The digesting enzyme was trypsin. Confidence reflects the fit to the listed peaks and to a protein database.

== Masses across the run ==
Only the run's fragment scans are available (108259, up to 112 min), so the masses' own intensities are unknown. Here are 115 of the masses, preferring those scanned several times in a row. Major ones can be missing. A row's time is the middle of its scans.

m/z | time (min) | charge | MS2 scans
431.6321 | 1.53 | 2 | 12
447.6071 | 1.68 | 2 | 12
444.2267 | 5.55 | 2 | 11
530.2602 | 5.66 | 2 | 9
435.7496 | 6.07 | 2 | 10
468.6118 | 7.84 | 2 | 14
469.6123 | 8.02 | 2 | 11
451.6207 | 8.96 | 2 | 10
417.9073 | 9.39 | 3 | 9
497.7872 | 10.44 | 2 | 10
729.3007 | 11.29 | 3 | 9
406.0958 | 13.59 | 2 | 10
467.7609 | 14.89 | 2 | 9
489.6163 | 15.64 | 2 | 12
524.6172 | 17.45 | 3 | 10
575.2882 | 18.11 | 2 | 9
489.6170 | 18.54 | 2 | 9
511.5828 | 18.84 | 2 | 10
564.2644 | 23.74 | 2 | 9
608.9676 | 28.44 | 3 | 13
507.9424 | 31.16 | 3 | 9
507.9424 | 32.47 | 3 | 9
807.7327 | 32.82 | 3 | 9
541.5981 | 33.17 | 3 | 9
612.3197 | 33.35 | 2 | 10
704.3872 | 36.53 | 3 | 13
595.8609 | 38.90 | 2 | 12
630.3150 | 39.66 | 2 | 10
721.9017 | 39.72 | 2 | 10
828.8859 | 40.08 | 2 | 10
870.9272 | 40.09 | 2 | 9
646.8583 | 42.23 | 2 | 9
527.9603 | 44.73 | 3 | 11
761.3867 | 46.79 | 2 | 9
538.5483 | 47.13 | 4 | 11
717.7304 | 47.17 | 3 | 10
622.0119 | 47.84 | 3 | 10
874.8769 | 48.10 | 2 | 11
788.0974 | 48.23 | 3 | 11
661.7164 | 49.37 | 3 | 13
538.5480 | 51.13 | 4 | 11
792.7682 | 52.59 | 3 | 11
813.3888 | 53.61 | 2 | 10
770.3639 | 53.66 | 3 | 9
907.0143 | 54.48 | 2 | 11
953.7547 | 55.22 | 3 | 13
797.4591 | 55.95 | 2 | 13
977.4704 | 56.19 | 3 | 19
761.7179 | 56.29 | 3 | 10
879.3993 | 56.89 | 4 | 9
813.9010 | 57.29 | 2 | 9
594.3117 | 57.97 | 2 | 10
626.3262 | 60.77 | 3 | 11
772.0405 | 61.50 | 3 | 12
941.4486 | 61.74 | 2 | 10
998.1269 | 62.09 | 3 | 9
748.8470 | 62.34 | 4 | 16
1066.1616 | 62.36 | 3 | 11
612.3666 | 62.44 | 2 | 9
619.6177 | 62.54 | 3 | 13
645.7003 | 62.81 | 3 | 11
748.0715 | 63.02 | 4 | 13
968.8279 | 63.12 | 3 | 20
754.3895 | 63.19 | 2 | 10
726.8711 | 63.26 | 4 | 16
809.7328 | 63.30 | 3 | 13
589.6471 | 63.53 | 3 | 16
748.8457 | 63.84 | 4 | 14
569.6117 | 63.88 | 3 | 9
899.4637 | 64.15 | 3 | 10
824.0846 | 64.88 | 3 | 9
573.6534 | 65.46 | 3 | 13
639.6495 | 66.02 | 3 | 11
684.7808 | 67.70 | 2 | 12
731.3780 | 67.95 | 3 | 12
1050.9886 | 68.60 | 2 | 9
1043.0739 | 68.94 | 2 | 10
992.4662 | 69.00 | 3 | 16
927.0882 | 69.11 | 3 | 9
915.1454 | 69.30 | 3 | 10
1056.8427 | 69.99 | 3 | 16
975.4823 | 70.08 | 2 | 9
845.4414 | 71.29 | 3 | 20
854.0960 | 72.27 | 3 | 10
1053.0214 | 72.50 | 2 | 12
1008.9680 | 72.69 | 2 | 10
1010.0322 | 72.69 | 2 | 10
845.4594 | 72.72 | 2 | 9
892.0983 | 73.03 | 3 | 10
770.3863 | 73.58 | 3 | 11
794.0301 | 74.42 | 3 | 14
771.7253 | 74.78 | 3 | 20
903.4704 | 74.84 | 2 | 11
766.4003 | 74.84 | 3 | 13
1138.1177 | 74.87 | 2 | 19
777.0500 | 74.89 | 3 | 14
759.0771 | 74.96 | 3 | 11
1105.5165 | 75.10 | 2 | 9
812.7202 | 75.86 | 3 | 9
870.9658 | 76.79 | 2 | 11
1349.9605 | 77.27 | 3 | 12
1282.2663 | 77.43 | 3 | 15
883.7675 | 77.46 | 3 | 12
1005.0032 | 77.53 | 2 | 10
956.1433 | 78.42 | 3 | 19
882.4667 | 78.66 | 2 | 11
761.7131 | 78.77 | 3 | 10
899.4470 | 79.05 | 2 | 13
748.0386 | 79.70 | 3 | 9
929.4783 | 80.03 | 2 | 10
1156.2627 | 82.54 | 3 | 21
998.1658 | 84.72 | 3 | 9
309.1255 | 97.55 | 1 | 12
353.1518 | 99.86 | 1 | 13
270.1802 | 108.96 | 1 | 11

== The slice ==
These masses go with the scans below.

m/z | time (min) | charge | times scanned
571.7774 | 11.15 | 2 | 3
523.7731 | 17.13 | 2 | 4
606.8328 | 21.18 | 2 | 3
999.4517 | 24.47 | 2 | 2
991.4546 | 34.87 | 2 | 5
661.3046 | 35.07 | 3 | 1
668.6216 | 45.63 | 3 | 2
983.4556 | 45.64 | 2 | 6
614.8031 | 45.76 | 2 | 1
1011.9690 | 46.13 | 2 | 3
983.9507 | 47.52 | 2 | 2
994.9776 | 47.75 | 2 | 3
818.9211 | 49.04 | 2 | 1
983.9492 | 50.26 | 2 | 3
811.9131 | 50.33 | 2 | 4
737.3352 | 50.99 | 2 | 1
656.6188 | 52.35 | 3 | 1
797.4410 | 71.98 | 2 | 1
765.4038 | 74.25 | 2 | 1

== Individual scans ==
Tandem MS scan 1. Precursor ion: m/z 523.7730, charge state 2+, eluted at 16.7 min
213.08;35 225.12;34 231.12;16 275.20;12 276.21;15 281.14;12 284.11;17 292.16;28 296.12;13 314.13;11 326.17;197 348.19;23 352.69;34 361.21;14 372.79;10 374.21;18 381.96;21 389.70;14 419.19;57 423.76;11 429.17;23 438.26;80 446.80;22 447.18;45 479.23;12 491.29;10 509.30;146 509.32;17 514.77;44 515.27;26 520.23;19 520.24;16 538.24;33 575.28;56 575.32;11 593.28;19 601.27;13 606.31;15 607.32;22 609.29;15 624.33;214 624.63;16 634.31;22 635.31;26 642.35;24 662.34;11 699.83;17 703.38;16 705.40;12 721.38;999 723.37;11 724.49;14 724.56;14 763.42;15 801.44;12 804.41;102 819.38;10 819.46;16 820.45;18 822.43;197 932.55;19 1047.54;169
Best hit: (-17.03)-QITPDAYKK
Probability correct: 0.99
Fragment matches: y6 721.38; y5 624.33; b3 326.17; y7 822.43; y4 509.30; y7-H2O 804.41; y3 438.26; internal PDAYK 575.28; internal PDAY 447.18; parent-H2O²⁺ 514.77; internal PD 213.08; b2 225.12; y6-NH3²⁺ 352.69; b5 538.24; internal YK 292.16; parent-NH3²⁺ 515.27; b5-H2O 520.23; y6-H2O 703.38; y5-H2O 606.31; b6 609.29; y2 275.20; y4-H2O 491.29

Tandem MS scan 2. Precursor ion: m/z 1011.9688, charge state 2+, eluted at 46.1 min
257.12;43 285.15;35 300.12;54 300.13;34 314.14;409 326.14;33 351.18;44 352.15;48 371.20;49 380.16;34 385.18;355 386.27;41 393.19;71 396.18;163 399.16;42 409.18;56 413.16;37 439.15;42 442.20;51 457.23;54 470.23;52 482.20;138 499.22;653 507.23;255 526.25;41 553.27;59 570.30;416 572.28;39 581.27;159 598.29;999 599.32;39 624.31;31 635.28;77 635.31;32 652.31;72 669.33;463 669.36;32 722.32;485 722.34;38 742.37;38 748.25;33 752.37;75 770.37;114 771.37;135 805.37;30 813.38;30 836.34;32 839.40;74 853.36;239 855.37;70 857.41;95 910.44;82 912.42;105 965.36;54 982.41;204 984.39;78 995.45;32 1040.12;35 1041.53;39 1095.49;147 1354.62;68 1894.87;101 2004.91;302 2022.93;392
Best hit: (+57.02)-AANAGGVATSALEMSQNSMR
Probability correct: 0.90
Fragment matches: b7 598.29; b6 499.22; y6 722.32; b8 669.33; a7 570.30; b3 314.14; parent 2022.93; b4 385.18; y4 507.23; y7 853.36; y8 982.41; b7-NH3 581.27; y9 1095.49; b6-NH3 482.20; b9 770.37; y18²⁺ 912.42; y19 1894.87; b10 857.41; b11-H2O 910.44; b9-H2O 752.37; b10-H2O 839.40; b8-NH3 652.31; y3 393.19; y12 1354.62; y8-NH3 965.36; b5 442.20; b12 1041.53; y5 635.31; y7-NH3 836.34

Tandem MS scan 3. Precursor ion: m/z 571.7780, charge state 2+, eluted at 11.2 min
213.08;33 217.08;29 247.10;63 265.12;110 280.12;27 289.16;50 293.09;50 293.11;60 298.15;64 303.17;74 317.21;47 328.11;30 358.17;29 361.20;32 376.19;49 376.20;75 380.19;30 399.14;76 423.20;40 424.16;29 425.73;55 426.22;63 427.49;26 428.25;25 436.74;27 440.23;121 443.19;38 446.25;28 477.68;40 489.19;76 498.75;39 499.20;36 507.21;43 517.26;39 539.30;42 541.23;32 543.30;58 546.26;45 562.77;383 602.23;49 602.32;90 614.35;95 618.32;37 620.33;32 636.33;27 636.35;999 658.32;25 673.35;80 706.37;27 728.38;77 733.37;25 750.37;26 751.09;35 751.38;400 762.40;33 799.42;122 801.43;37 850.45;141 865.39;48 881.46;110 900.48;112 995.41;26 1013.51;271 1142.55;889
Best hit: EYVDPVHAGR
Probability correct: 0.99
Fragment matches: y6 636.35; parent 1142.55; y7 751.38; parent-H2O²⁺ 562.77; y9 1013.51; y8 850.45; y4 440.23; a2 265.12; b4-H2O 489.19; y7²⁺ 376.20; y3 303.17; b2 293.11; y8²⁺ 425.73; b4 507.21; y5 539.30; y4-NH3 423.20; y9-NH3²⁺ 498.75; y7-H2O 733.37

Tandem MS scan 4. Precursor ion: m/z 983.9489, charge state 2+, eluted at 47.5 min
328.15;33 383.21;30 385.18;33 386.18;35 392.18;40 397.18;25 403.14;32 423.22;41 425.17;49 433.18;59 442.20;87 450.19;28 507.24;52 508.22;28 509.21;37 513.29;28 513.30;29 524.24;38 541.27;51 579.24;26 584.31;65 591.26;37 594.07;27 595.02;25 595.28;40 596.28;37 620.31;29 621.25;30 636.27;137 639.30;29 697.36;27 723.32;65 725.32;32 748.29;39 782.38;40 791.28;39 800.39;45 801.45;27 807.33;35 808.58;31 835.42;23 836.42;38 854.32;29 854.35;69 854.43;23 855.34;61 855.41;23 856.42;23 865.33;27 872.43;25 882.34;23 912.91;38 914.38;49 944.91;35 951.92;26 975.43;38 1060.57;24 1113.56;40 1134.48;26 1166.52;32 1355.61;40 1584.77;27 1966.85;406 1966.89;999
Best hit: AANAGGVATSALEMSQN(+0.98)SMR
Probability correct: 0.50
Runners-up: AANAGGVATSALEMSQ(+0.98)NSMR - 0.40
Fragment matches under the best match: parent 1966.89; y5 636.27; b6 442.20; y7 854.35; y6 723.32; b7 541.27; b6-NH3 425.17; b10 800.39; b8-NH3 595.28; b10-H2O 782.38; b13 1113.56; y12 1355.61; b7-NH3 524.24; y18²⁺ 912.91; parent-NH3²⁺ 975.43; b4 328.15; b5 385.18; y4 508.22

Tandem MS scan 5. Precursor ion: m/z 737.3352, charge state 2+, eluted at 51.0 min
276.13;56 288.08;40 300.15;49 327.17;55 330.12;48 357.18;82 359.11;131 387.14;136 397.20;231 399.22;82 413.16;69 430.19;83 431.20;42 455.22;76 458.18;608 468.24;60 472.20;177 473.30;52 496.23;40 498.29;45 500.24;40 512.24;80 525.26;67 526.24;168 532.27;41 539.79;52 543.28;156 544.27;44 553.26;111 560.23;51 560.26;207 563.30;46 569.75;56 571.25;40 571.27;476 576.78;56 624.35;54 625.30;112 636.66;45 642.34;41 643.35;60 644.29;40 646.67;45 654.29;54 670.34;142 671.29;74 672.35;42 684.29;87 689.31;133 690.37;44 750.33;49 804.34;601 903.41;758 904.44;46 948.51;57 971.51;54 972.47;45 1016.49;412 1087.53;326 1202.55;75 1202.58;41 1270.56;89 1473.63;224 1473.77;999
Best hit: GDVDALVDEYYSK
Probability correct: 0.99
Fragment matches: y7 903.41; b5 458.18; y6 804.34; b6 571.27; y8 1016.49; y9 1087.53; y3 397.20; y4 560.26; a6 543.28; b7 670.34; b4 387.14; y5 689.31; b6-H2O 553.26; y10 1202.55; y5-H2O 671.29; internal DAL 300.15; y9²⁺ 544.27; a7 642.34; y8-NH3²⁺ 500.24

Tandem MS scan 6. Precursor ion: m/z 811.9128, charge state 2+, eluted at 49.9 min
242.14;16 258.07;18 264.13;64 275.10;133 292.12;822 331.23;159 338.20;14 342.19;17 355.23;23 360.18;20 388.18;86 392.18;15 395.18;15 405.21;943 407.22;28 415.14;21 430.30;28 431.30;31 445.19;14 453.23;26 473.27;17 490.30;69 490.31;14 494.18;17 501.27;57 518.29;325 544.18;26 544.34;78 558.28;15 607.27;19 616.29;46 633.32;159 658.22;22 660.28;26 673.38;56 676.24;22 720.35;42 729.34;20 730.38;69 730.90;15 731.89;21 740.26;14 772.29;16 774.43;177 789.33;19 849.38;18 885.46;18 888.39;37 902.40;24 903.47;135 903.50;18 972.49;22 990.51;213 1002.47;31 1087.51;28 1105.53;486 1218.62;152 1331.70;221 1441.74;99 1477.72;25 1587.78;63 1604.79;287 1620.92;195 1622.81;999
Best hit: YQLIDSETENVLAK
Probability correct: 0.99
Fragment matches: parent 1622.81; b3 405.21; b2 292.12; y10 1105.53; b4 518.29; y12 1331.70; y9 990.51; y7 774.43; y3 331.23; b5 633.32; y11 1218.62; y8 903.47; b2-NH3 275.10; y13-H2O 1441.74; b3-NH3 388.18; y5 544.34; y13²⁺ 730.38; a4 490.30; a2 264.13; b4-NH3 501.27; y6 673.38; b5-NH3 616.29; b6 720.35; y4 430.30; y10-H2O 1087.51; y9-H2O 972.49; y8-H2O 885.46; b7 849.38; internal IDSE 445.19

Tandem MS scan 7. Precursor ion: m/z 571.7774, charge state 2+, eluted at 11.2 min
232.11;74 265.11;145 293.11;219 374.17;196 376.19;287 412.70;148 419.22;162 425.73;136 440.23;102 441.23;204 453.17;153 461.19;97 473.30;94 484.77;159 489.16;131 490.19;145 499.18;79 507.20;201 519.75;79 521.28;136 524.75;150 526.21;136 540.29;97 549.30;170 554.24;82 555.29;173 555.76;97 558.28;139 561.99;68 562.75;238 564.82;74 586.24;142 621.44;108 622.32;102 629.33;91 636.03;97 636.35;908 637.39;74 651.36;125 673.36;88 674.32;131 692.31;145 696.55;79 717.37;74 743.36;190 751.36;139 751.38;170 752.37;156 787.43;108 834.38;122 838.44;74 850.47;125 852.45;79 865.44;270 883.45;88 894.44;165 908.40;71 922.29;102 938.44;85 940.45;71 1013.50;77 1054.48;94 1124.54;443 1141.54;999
Same precursor as scan 3 and at about the same time. Shared peaks include scan 3's b2, b4, y4, y6, y7, y7²⁺, y8²⁺ and y9.
Best hit: EYVDPVHAGR
Probability correct: 0.99
Fragment matches: y6 636.35; y7²⁺ 376.19; b2 293.11; b4 507.20; b3-H2O 374.17; y7 751.38; a2 265.11; b5-H2O 586.24; y8²⁺ 425.73; y4 440.23; y9 1013.50

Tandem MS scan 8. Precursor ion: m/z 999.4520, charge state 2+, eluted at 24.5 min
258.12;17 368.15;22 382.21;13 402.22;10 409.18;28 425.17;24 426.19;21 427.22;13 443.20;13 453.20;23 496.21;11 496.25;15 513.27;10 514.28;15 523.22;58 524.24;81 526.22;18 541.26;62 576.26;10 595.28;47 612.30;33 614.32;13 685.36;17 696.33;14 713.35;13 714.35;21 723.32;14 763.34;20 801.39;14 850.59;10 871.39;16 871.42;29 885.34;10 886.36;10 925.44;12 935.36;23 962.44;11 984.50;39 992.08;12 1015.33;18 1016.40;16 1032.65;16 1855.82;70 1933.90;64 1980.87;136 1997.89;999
Best hit: AANAGGVATSALEM(+15.99)SQNSM(+15.99)R
Probability correct: 0.90
Fragment matches: parent 1997.89; b7-NH3 524.24; y18 1855.82; b7 541.26; y4 523.22; b8-NH3 595.28; b12 984.50; b8 612.30; b11 871.42; y3 409.18; b6-NH3 425.17; b5-NH3 368.15; a9 685.36; y17²⁺ 871.39; b9-NH3 696.33; b9 713.35; y7 885.34

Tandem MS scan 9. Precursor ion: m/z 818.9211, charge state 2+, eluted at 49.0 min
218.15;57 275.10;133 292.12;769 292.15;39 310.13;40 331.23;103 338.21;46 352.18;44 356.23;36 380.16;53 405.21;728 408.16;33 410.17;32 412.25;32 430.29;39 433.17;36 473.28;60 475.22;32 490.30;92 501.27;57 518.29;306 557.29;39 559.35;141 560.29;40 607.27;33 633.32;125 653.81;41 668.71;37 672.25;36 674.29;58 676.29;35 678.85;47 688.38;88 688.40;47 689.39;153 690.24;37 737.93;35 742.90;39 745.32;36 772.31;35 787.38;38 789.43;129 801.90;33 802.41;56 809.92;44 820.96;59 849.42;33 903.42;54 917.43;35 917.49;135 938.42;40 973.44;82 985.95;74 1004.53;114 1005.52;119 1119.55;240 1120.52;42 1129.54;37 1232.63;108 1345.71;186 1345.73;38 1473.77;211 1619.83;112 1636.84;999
Best hit: YQLIDSE(+14.02)TENVLAK
Probability correct: 0.45
Runners-up: YQLIDSETE(+14.02)NVLAK - 0.45
Fragment matches under the best match: parent 1636.84; b2 292.12; b3 405.21; b4 518.29; y10 1119.55; y13 1473.77; y8 917.49; b2-NH3 275.10; b5 633.32; y9 13C 1005.52; y9 1004.53; y11 1232.63; y3 331.23; a4 490.30; y2 218.15; b4-NH3 501.27; parent-H2O²⁺ 809.92; y10²⁺ 560.29; y4 430.29; y12 1345.73

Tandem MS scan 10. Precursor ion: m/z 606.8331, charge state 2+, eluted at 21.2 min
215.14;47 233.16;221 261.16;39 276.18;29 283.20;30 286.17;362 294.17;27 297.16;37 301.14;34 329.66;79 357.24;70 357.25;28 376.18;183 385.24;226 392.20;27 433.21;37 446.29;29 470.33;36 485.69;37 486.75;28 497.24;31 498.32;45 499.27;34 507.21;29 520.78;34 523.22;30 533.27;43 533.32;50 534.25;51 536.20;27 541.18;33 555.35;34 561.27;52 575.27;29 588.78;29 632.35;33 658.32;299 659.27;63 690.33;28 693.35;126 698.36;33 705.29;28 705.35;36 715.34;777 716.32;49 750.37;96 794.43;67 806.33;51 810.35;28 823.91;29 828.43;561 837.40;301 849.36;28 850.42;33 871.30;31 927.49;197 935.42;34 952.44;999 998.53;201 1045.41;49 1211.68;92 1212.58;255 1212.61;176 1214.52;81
Best hit: TIAVIGPNANSR
Probability correct: 0.99
Fragment matches: y7 715.34; y8 828.43; b3 286.17; y6 658.32; b4 385.24; y10 998.53; y9 927.49; y5 561.27; b2 215.14; b6 555.35

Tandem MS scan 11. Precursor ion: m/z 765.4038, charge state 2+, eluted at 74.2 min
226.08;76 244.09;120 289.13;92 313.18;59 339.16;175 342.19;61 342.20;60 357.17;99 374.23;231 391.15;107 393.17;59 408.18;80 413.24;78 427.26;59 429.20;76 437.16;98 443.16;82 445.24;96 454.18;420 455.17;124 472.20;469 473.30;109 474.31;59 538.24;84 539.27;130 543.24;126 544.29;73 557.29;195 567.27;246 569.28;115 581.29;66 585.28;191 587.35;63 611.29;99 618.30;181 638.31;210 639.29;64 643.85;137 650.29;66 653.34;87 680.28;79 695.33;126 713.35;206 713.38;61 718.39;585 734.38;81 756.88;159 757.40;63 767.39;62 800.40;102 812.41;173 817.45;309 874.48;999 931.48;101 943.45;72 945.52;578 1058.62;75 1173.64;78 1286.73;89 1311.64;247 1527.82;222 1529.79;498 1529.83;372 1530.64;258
Best hit: ENLDIAGVMNVLNK
Probability correct: 0.99
Fragment matches: y8 874.48; y6 718.39; y9 945.52; parent 1529.79; b4 472.20; b4-H2O 454.18; y7 817.45; b5-H2O 567.27; y3 374.23; b6-H2O 638.31; b7 713.35; a5 557.29; b5 585.28; b3-H2O 339.16; b8 812.41; parent-NH3²⁺ 756.88; y12²⁺ 643.85; b7-H2O 695.33; b4-NH3 455.17; b2 244.09; y4 473.30; b3 357.17; y12 1286.73; internal LDIA 413.24; y11 1173.64; b2-H2O 226.08; y10 1058.62; b9 943.45; b6-NH3 639.29; y5 587.35; internal LDI 342.20

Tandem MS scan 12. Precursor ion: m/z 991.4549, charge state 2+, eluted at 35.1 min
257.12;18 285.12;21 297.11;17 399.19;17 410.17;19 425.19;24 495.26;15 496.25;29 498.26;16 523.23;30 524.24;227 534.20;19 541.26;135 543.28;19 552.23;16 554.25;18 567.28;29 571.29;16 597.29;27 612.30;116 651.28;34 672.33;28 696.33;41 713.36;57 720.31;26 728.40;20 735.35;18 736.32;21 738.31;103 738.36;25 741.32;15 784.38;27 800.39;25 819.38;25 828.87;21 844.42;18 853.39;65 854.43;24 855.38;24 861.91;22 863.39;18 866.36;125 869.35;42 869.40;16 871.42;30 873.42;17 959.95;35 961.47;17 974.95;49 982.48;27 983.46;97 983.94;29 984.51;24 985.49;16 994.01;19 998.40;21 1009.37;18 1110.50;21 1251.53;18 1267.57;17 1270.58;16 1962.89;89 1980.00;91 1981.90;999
Compared with scan 8, this peptide measures about 15.99 Da lighter. Recurring here: scan 8's b7, b8, b9, b11, b12 and y4. Moved by the same mass, divided by the ion's charge: scan 8's y7 to 869.35, y17²⁺ to 863.39.
Best hit: AANAGGVATSALEMSQNSM(+15.99)R
Probability correct: 0.99
Fragment matches: parent 1981.90; b7-NH3 524.24; b7 541.26; b8 612.30; y6 738.31; b11-H2O 853.39; b9 713.36; y7 869.35; b9-NH3 696.33; y5 651.28; y4 523.23; b11 871.42; y6-H2O 720.31; b10 800.39; b12 984.51; y8 998.40; y11-H2O 1251.53; y17²⁺ 863.39

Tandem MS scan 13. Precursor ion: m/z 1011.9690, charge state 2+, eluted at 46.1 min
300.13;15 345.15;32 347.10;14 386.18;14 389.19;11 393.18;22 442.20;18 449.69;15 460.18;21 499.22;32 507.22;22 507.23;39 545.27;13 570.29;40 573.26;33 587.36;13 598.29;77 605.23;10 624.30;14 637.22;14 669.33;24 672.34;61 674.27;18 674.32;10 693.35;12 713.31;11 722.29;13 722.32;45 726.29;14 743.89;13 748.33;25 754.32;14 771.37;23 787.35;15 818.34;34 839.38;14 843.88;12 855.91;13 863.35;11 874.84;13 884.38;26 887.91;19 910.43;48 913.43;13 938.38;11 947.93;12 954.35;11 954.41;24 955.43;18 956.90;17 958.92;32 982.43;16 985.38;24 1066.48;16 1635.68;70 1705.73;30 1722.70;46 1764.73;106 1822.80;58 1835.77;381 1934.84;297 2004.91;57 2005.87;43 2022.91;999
Best hit: (+57.02)-AANAGGVATSALEMSQNSMR
Probability correct: 0.40
Fragment matches: parent 2022.91; b7 598.29; b11-H2O 910.43; y6 722.32; a7 570.29; y4 507.23; b6 499.22; b8 669.33; y3 393.18; b5 442.20; b10-H2O 839.38; y19²⁺ 947.93; y13²⁺ 713.31

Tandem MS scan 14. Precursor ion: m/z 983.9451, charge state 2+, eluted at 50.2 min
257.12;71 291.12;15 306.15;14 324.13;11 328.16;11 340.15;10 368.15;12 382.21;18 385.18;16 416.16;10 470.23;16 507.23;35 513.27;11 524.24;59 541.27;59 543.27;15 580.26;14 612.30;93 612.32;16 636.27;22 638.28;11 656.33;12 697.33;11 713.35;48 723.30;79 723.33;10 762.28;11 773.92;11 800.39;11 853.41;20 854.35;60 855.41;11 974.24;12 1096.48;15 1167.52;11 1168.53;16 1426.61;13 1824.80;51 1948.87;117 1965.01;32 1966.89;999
Compared with scan 12, this peptide measures about 15.02 Da lighter. Shared peaks include that scan's b7, b8, b9 and b10. Shifted by that mass: scan 12's y5 to 636.27, y6 to 723.30, y7 to 854.35.
Best hit: AANAGGVATSALEMSQ(+0.98)NSMR
Probability correct: 0.95
Fragment matches: parent 1966.89; b8 612.30; y6 723.30; b3 257.12; y7 854.35; b7-NH3 524.24; b7 541.27; y18 1824.80; b9 713.35; y4 507.23; y5 636.27; b11-H2O 853.41; b5 385.18; y9 1096.48; y2 306.15; y13 1426.61; b5-NH3 368.15; b10 800.39; a7 513.27; b4 328.16; y10 1167.52

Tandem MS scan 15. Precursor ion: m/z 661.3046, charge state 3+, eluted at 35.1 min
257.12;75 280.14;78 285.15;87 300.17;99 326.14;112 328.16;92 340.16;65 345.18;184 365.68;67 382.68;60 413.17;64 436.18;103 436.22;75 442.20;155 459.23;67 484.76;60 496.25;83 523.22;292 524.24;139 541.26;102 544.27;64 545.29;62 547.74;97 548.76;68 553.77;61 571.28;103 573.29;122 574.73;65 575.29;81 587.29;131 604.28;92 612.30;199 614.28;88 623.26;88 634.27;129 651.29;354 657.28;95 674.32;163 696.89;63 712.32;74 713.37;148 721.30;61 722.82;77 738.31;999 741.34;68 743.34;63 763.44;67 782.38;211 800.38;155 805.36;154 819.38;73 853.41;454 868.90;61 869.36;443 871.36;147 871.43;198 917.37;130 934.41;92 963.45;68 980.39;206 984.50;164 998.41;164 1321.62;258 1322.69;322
The same neutral mass as scan 12, in a different charge state and at about the same time. The peaks in common include scan 12's b10, b11, b12, y4, y5, y6, y7 and y8.
Best hit: AANAGGVATSALEMSQNSM(+15.99)R
Probability correct: 0.99
Fragment matches: y6 738.31; b11-H2O 853.41; y7 869.36; y5 651.29; y4 523.22; b10-H2O 782.38; y8-H2O 980.39; b8 612.30; b11 871.43; y3-CH4SO 345.18; b12 984.50; y8 998.41; y6-CH4SO 674.32; b6 442.20; b10 800.38; y7-CH4SO 805.36; b9 713.37; b7-NH3 524.24; y5-CH4SO 587.29; y5-NH3 634.27; b7 541.26; a4 300.17; y9-NH3²⁺ 547.74; b4 328.16; b3 257.12; y13-H2O²⁺ 712.32; y16-NH3²⁺ 819.38; y4-CH4SO 459.23; y6-NH3 721.30

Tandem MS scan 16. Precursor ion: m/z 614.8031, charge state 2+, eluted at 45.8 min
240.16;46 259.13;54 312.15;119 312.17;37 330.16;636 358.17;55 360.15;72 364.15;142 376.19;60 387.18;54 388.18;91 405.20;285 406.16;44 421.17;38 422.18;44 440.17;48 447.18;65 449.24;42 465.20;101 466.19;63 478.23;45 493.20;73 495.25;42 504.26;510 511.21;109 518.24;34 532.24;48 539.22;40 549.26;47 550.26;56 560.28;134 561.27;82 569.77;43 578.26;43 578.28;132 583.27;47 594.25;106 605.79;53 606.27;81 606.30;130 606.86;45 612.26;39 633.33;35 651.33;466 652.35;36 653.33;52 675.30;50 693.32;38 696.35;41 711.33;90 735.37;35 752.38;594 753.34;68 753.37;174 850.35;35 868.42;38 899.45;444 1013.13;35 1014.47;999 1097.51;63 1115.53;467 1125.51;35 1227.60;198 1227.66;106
Best hit: LTDFTFVEEK
Probability correct: 0.99
Fragment matches: y8 1014.47; y6 752.38; y4 504.26; y9 1115.53; y5 651.33; y7 899.45; y3 405.20; b5 578.28; parent-NH3²⁺ 606.30; internal TDFT 465.20; y9-H2O 1097.51; internal FVE 376.19; internal FVE-H2O 358.17; y3-H2O 387.18; y9-H2O²⁺ 549.26

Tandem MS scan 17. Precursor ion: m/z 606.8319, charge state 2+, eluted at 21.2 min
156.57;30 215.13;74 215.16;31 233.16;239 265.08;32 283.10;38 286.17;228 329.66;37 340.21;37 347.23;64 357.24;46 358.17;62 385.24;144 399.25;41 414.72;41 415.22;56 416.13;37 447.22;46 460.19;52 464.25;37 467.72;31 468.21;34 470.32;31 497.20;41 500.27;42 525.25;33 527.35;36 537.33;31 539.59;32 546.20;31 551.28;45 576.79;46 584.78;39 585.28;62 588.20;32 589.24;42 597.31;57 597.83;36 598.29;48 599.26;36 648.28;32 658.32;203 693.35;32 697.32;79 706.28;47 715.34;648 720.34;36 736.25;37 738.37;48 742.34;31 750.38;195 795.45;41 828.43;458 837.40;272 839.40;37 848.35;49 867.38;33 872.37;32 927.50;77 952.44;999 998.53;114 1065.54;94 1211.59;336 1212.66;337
Same precursor as scan 10 and at about the same time. Recurring here: that scan's b3, b4, y6, y7, y8, y9 and y10.
Best hit: TIAVIGPNANSR
Probability correct: 0.90
Fragment matches: y7 715.34; y8 828.43; parent 1212.66; b3 286.17; y6 658.32; b4 385.24; y10 998.53; y9 927.50; y7²⁺ 358.17; y4 447.22; y8²⁺ 414.72; y6²⁺ 329.66; y9²⁺ 464.25; parent-H2O²⁺ 597.83; b6-H2O 537.33

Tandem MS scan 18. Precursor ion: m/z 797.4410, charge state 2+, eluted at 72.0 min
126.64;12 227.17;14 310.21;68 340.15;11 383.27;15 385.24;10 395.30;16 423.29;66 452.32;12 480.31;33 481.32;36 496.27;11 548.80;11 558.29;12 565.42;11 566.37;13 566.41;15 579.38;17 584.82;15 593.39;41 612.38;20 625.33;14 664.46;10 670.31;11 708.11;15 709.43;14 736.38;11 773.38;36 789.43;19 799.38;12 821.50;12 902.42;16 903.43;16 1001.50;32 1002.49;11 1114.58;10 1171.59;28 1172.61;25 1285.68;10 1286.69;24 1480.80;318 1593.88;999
Best hit: IPVLGIVENYSYVK
Probability correct: 0.99
Fragment matches: parent 1593.88; y13 1480.80; b3 310.21; b4 423.29; b6 593.39; y6 773.38; b5 480.31; y8 1001.50; y10 1171.59; internal PVLGIV 579.38; y7 13C 903.43; a4 395.30; y7 902.42; b8 821.50; a5 452.32; y4 496.27; y9-H2O²⁺ 548.80; y9 1114.58

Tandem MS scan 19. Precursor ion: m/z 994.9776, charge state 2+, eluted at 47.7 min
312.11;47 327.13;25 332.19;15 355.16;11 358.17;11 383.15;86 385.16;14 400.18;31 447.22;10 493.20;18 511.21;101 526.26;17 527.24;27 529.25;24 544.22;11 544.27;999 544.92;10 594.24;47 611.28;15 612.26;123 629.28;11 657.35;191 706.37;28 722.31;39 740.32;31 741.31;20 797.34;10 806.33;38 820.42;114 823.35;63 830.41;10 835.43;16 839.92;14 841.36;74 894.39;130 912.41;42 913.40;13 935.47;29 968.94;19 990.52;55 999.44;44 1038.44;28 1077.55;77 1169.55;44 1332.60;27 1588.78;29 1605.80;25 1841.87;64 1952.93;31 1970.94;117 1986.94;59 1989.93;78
Best hit: (-17.03)-QAEAQTQTASGLYIPDNAK
Probability correct: 0.99
Fragment matches: y5 544.27; y6 657.35; b9-H2O 894.39; b6 612.26; y7 820.42; b5 511.21; b4 383.15; y10 1077.55; b8 841.36; b8-H2O 823.35; y9 990.52; b3 312.11; b10 999.44; b12 1169.55; b9 912.41; b7-H2O 722.31; b7 740.32; y15-H2O 1588.78; b11-H2O 1038.44; y5-NH3 527.24; b13 1332.60; internal PDN 327.13; b5-H2O 493.20; y5-H2O 526.26; internal QTQ 358.17; y4 447.22; y16-H2O²⁺ 830.41

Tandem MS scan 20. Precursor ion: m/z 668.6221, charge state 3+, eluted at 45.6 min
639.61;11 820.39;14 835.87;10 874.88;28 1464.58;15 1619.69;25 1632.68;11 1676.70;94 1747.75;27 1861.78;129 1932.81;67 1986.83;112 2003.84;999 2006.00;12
Best hit: AANAGGVATSALEMSQNSMR, carrying a potassium ion in place of a proton (+37.956 Da) at an undetermined site
Probability correct: 0.40
Fragment matches: parent 2003.84; y18 1861.78; y16 1676.70; y19 1932.81; y17 1747.75; y15 1619.69

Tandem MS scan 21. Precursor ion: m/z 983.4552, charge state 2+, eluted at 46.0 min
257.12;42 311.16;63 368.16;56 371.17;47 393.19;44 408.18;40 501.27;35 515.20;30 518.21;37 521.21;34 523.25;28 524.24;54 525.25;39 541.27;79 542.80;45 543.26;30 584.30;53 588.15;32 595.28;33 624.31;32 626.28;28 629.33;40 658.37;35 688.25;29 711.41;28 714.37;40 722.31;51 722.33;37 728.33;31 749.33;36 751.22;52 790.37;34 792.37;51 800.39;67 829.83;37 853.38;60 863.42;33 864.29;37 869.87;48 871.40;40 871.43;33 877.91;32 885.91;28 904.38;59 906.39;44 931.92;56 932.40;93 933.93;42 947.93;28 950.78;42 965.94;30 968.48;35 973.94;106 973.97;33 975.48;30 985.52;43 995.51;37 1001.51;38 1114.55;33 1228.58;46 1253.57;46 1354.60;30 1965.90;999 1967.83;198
Relative to scan 2, the neutral mass is about 57.03 Da lighter. Recurring here: that scan's y3, y6, y7 and y12. Moved by the same mass: that scan's b3 to 257.12, b7 to 541.27, b10 to 800.39.
Best hit: AANAGGVATSALEMSQNSMR
Probability correct: 0.99
Fragment matches: parent 1965.90; b7 541.27; b10 800.39; y7 853.38; b5-NH3 368.16; b7-NH3 524.24; y11 1253.57; y3 393.19; b3 257.12; y6 722.33; b8-NH3 595.28; b11 871.43; y12 1354.60; b7-H2O 523.25; y19²⁺ 947.93

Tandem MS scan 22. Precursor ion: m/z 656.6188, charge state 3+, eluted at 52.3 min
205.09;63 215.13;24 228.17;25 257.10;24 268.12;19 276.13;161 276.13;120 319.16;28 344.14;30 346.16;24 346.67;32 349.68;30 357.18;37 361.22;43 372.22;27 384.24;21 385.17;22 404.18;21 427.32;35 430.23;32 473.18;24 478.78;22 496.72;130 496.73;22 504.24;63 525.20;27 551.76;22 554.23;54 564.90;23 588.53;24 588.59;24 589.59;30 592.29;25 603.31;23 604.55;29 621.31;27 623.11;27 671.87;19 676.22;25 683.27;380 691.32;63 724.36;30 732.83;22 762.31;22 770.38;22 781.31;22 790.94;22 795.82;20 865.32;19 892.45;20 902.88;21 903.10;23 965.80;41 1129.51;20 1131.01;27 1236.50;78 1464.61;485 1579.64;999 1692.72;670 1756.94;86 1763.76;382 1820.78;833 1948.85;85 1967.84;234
Best hit: FGALDVEEDWDC(+57.02)EARR
Probability correct: 0.99
Fragment matches: y12 1579.64; y15 1820.78; y13 1692.72; y11 1464.61; y14 1763.76; y10²⁺ 683.27; parent 1967.84; y7²⁺ 496.72; b3 276.13; y9 1236.50; b5 504.24; y5 691.32; b2 205.09; y8²⁺ 554.23; internal GALD 357.18; internal DVE 344.14; y5²⁺ 346.16; y14³⁺ 588.59; b6 603.31; y12-H2O²⁺ 781.31; y3-H2O 384.24

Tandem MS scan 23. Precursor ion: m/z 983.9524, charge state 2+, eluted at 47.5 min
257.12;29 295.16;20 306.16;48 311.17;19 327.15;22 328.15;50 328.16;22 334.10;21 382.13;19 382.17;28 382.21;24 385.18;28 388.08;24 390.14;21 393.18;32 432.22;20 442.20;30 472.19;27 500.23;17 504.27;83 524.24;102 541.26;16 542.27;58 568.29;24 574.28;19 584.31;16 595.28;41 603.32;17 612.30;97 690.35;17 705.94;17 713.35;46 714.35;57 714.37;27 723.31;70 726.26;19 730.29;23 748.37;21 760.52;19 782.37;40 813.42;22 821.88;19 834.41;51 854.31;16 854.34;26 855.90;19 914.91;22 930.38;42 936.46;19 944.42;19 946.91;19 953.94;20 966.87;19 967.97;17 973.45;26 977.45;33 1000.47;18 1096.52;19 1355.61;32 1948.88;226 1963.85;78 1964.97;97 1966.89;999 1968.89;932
The same precursor as scan 14, but 3 min earlier. Recurring here: that scan's b4, b5, b7, b8, b9, y2, y6 and y7.
Best hit: AANAGGVATSALEMSQ(+0.98)NSMR
Probability correct: 0.55
Runners-up: AANAGGVATSALEMSQN(+0.98)SMR - 0.40
Fragment matches under the best match: parent 1966.89; b7-NH3 524.24; b8 612.30; y6 723.31; y2 306.16; b9 713.35; b8-NH3 595.28; b10-H2O 782.37; y3 393.18; b6 442.20; b3 257.12; b5 385.18; y7 854.34; b4 328.16; y17²⁺ 855.90; b13-NH3 1096.52; b7 541.26; a8 584.31

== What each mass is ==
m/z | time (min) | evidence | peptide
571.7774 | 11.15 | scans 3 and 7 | EYVDPVHAGR
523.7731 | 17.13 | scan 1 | (-17.03)-QITPDAYKK
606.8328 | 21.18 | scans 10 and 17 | TIAVIGPNANSR
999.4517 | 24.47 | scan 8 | AANAGGVATSALEM(+15.99)SQNSM(+15.99)R
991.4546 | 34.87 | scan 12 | AANAGGVATSALEMSQNSM(+15.99)R
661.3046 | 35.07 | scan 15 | AANAGGVATSALEMSQNSM(+15.99)R
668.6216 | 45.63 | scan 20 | AANAGGVATSALEMSQNSMR plus a potassium ion in place of a proton (+37.956 Da), site not determined (only a guess)
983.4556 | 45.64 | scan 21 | AANAGGVATSALEMSQNSMR
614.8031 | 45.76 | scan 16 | LTDFTFVEEK
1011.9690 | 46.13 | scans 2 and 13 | (+57.02)-AANAGGVATSALEMSQNSMR
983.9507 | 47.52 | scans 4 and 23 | AANAGGVATSALEMSQ(+0.98)NSMR (site uncertain)
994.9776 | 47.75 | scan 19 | (-17.03)-QAEAQTQTASGLYIPDNAK
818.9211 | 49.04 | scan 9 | YQLIDSE(+14.02)TENVLAK (site uncertain)
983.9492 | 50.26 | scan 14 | AANAGGVATSALEMSQ(+0.98)NSMR
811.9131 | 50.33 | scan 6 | YQLIDSETENVLAK
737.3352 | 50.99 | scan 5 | GDVDALVDEYYSK
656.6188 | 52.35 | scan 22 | FGALDVEEDWDC(+57.02)EARR
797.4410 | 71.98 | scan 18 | IPVLGIVENYSYVK
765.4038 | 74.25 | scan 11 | ENLDIAGVMNVLNK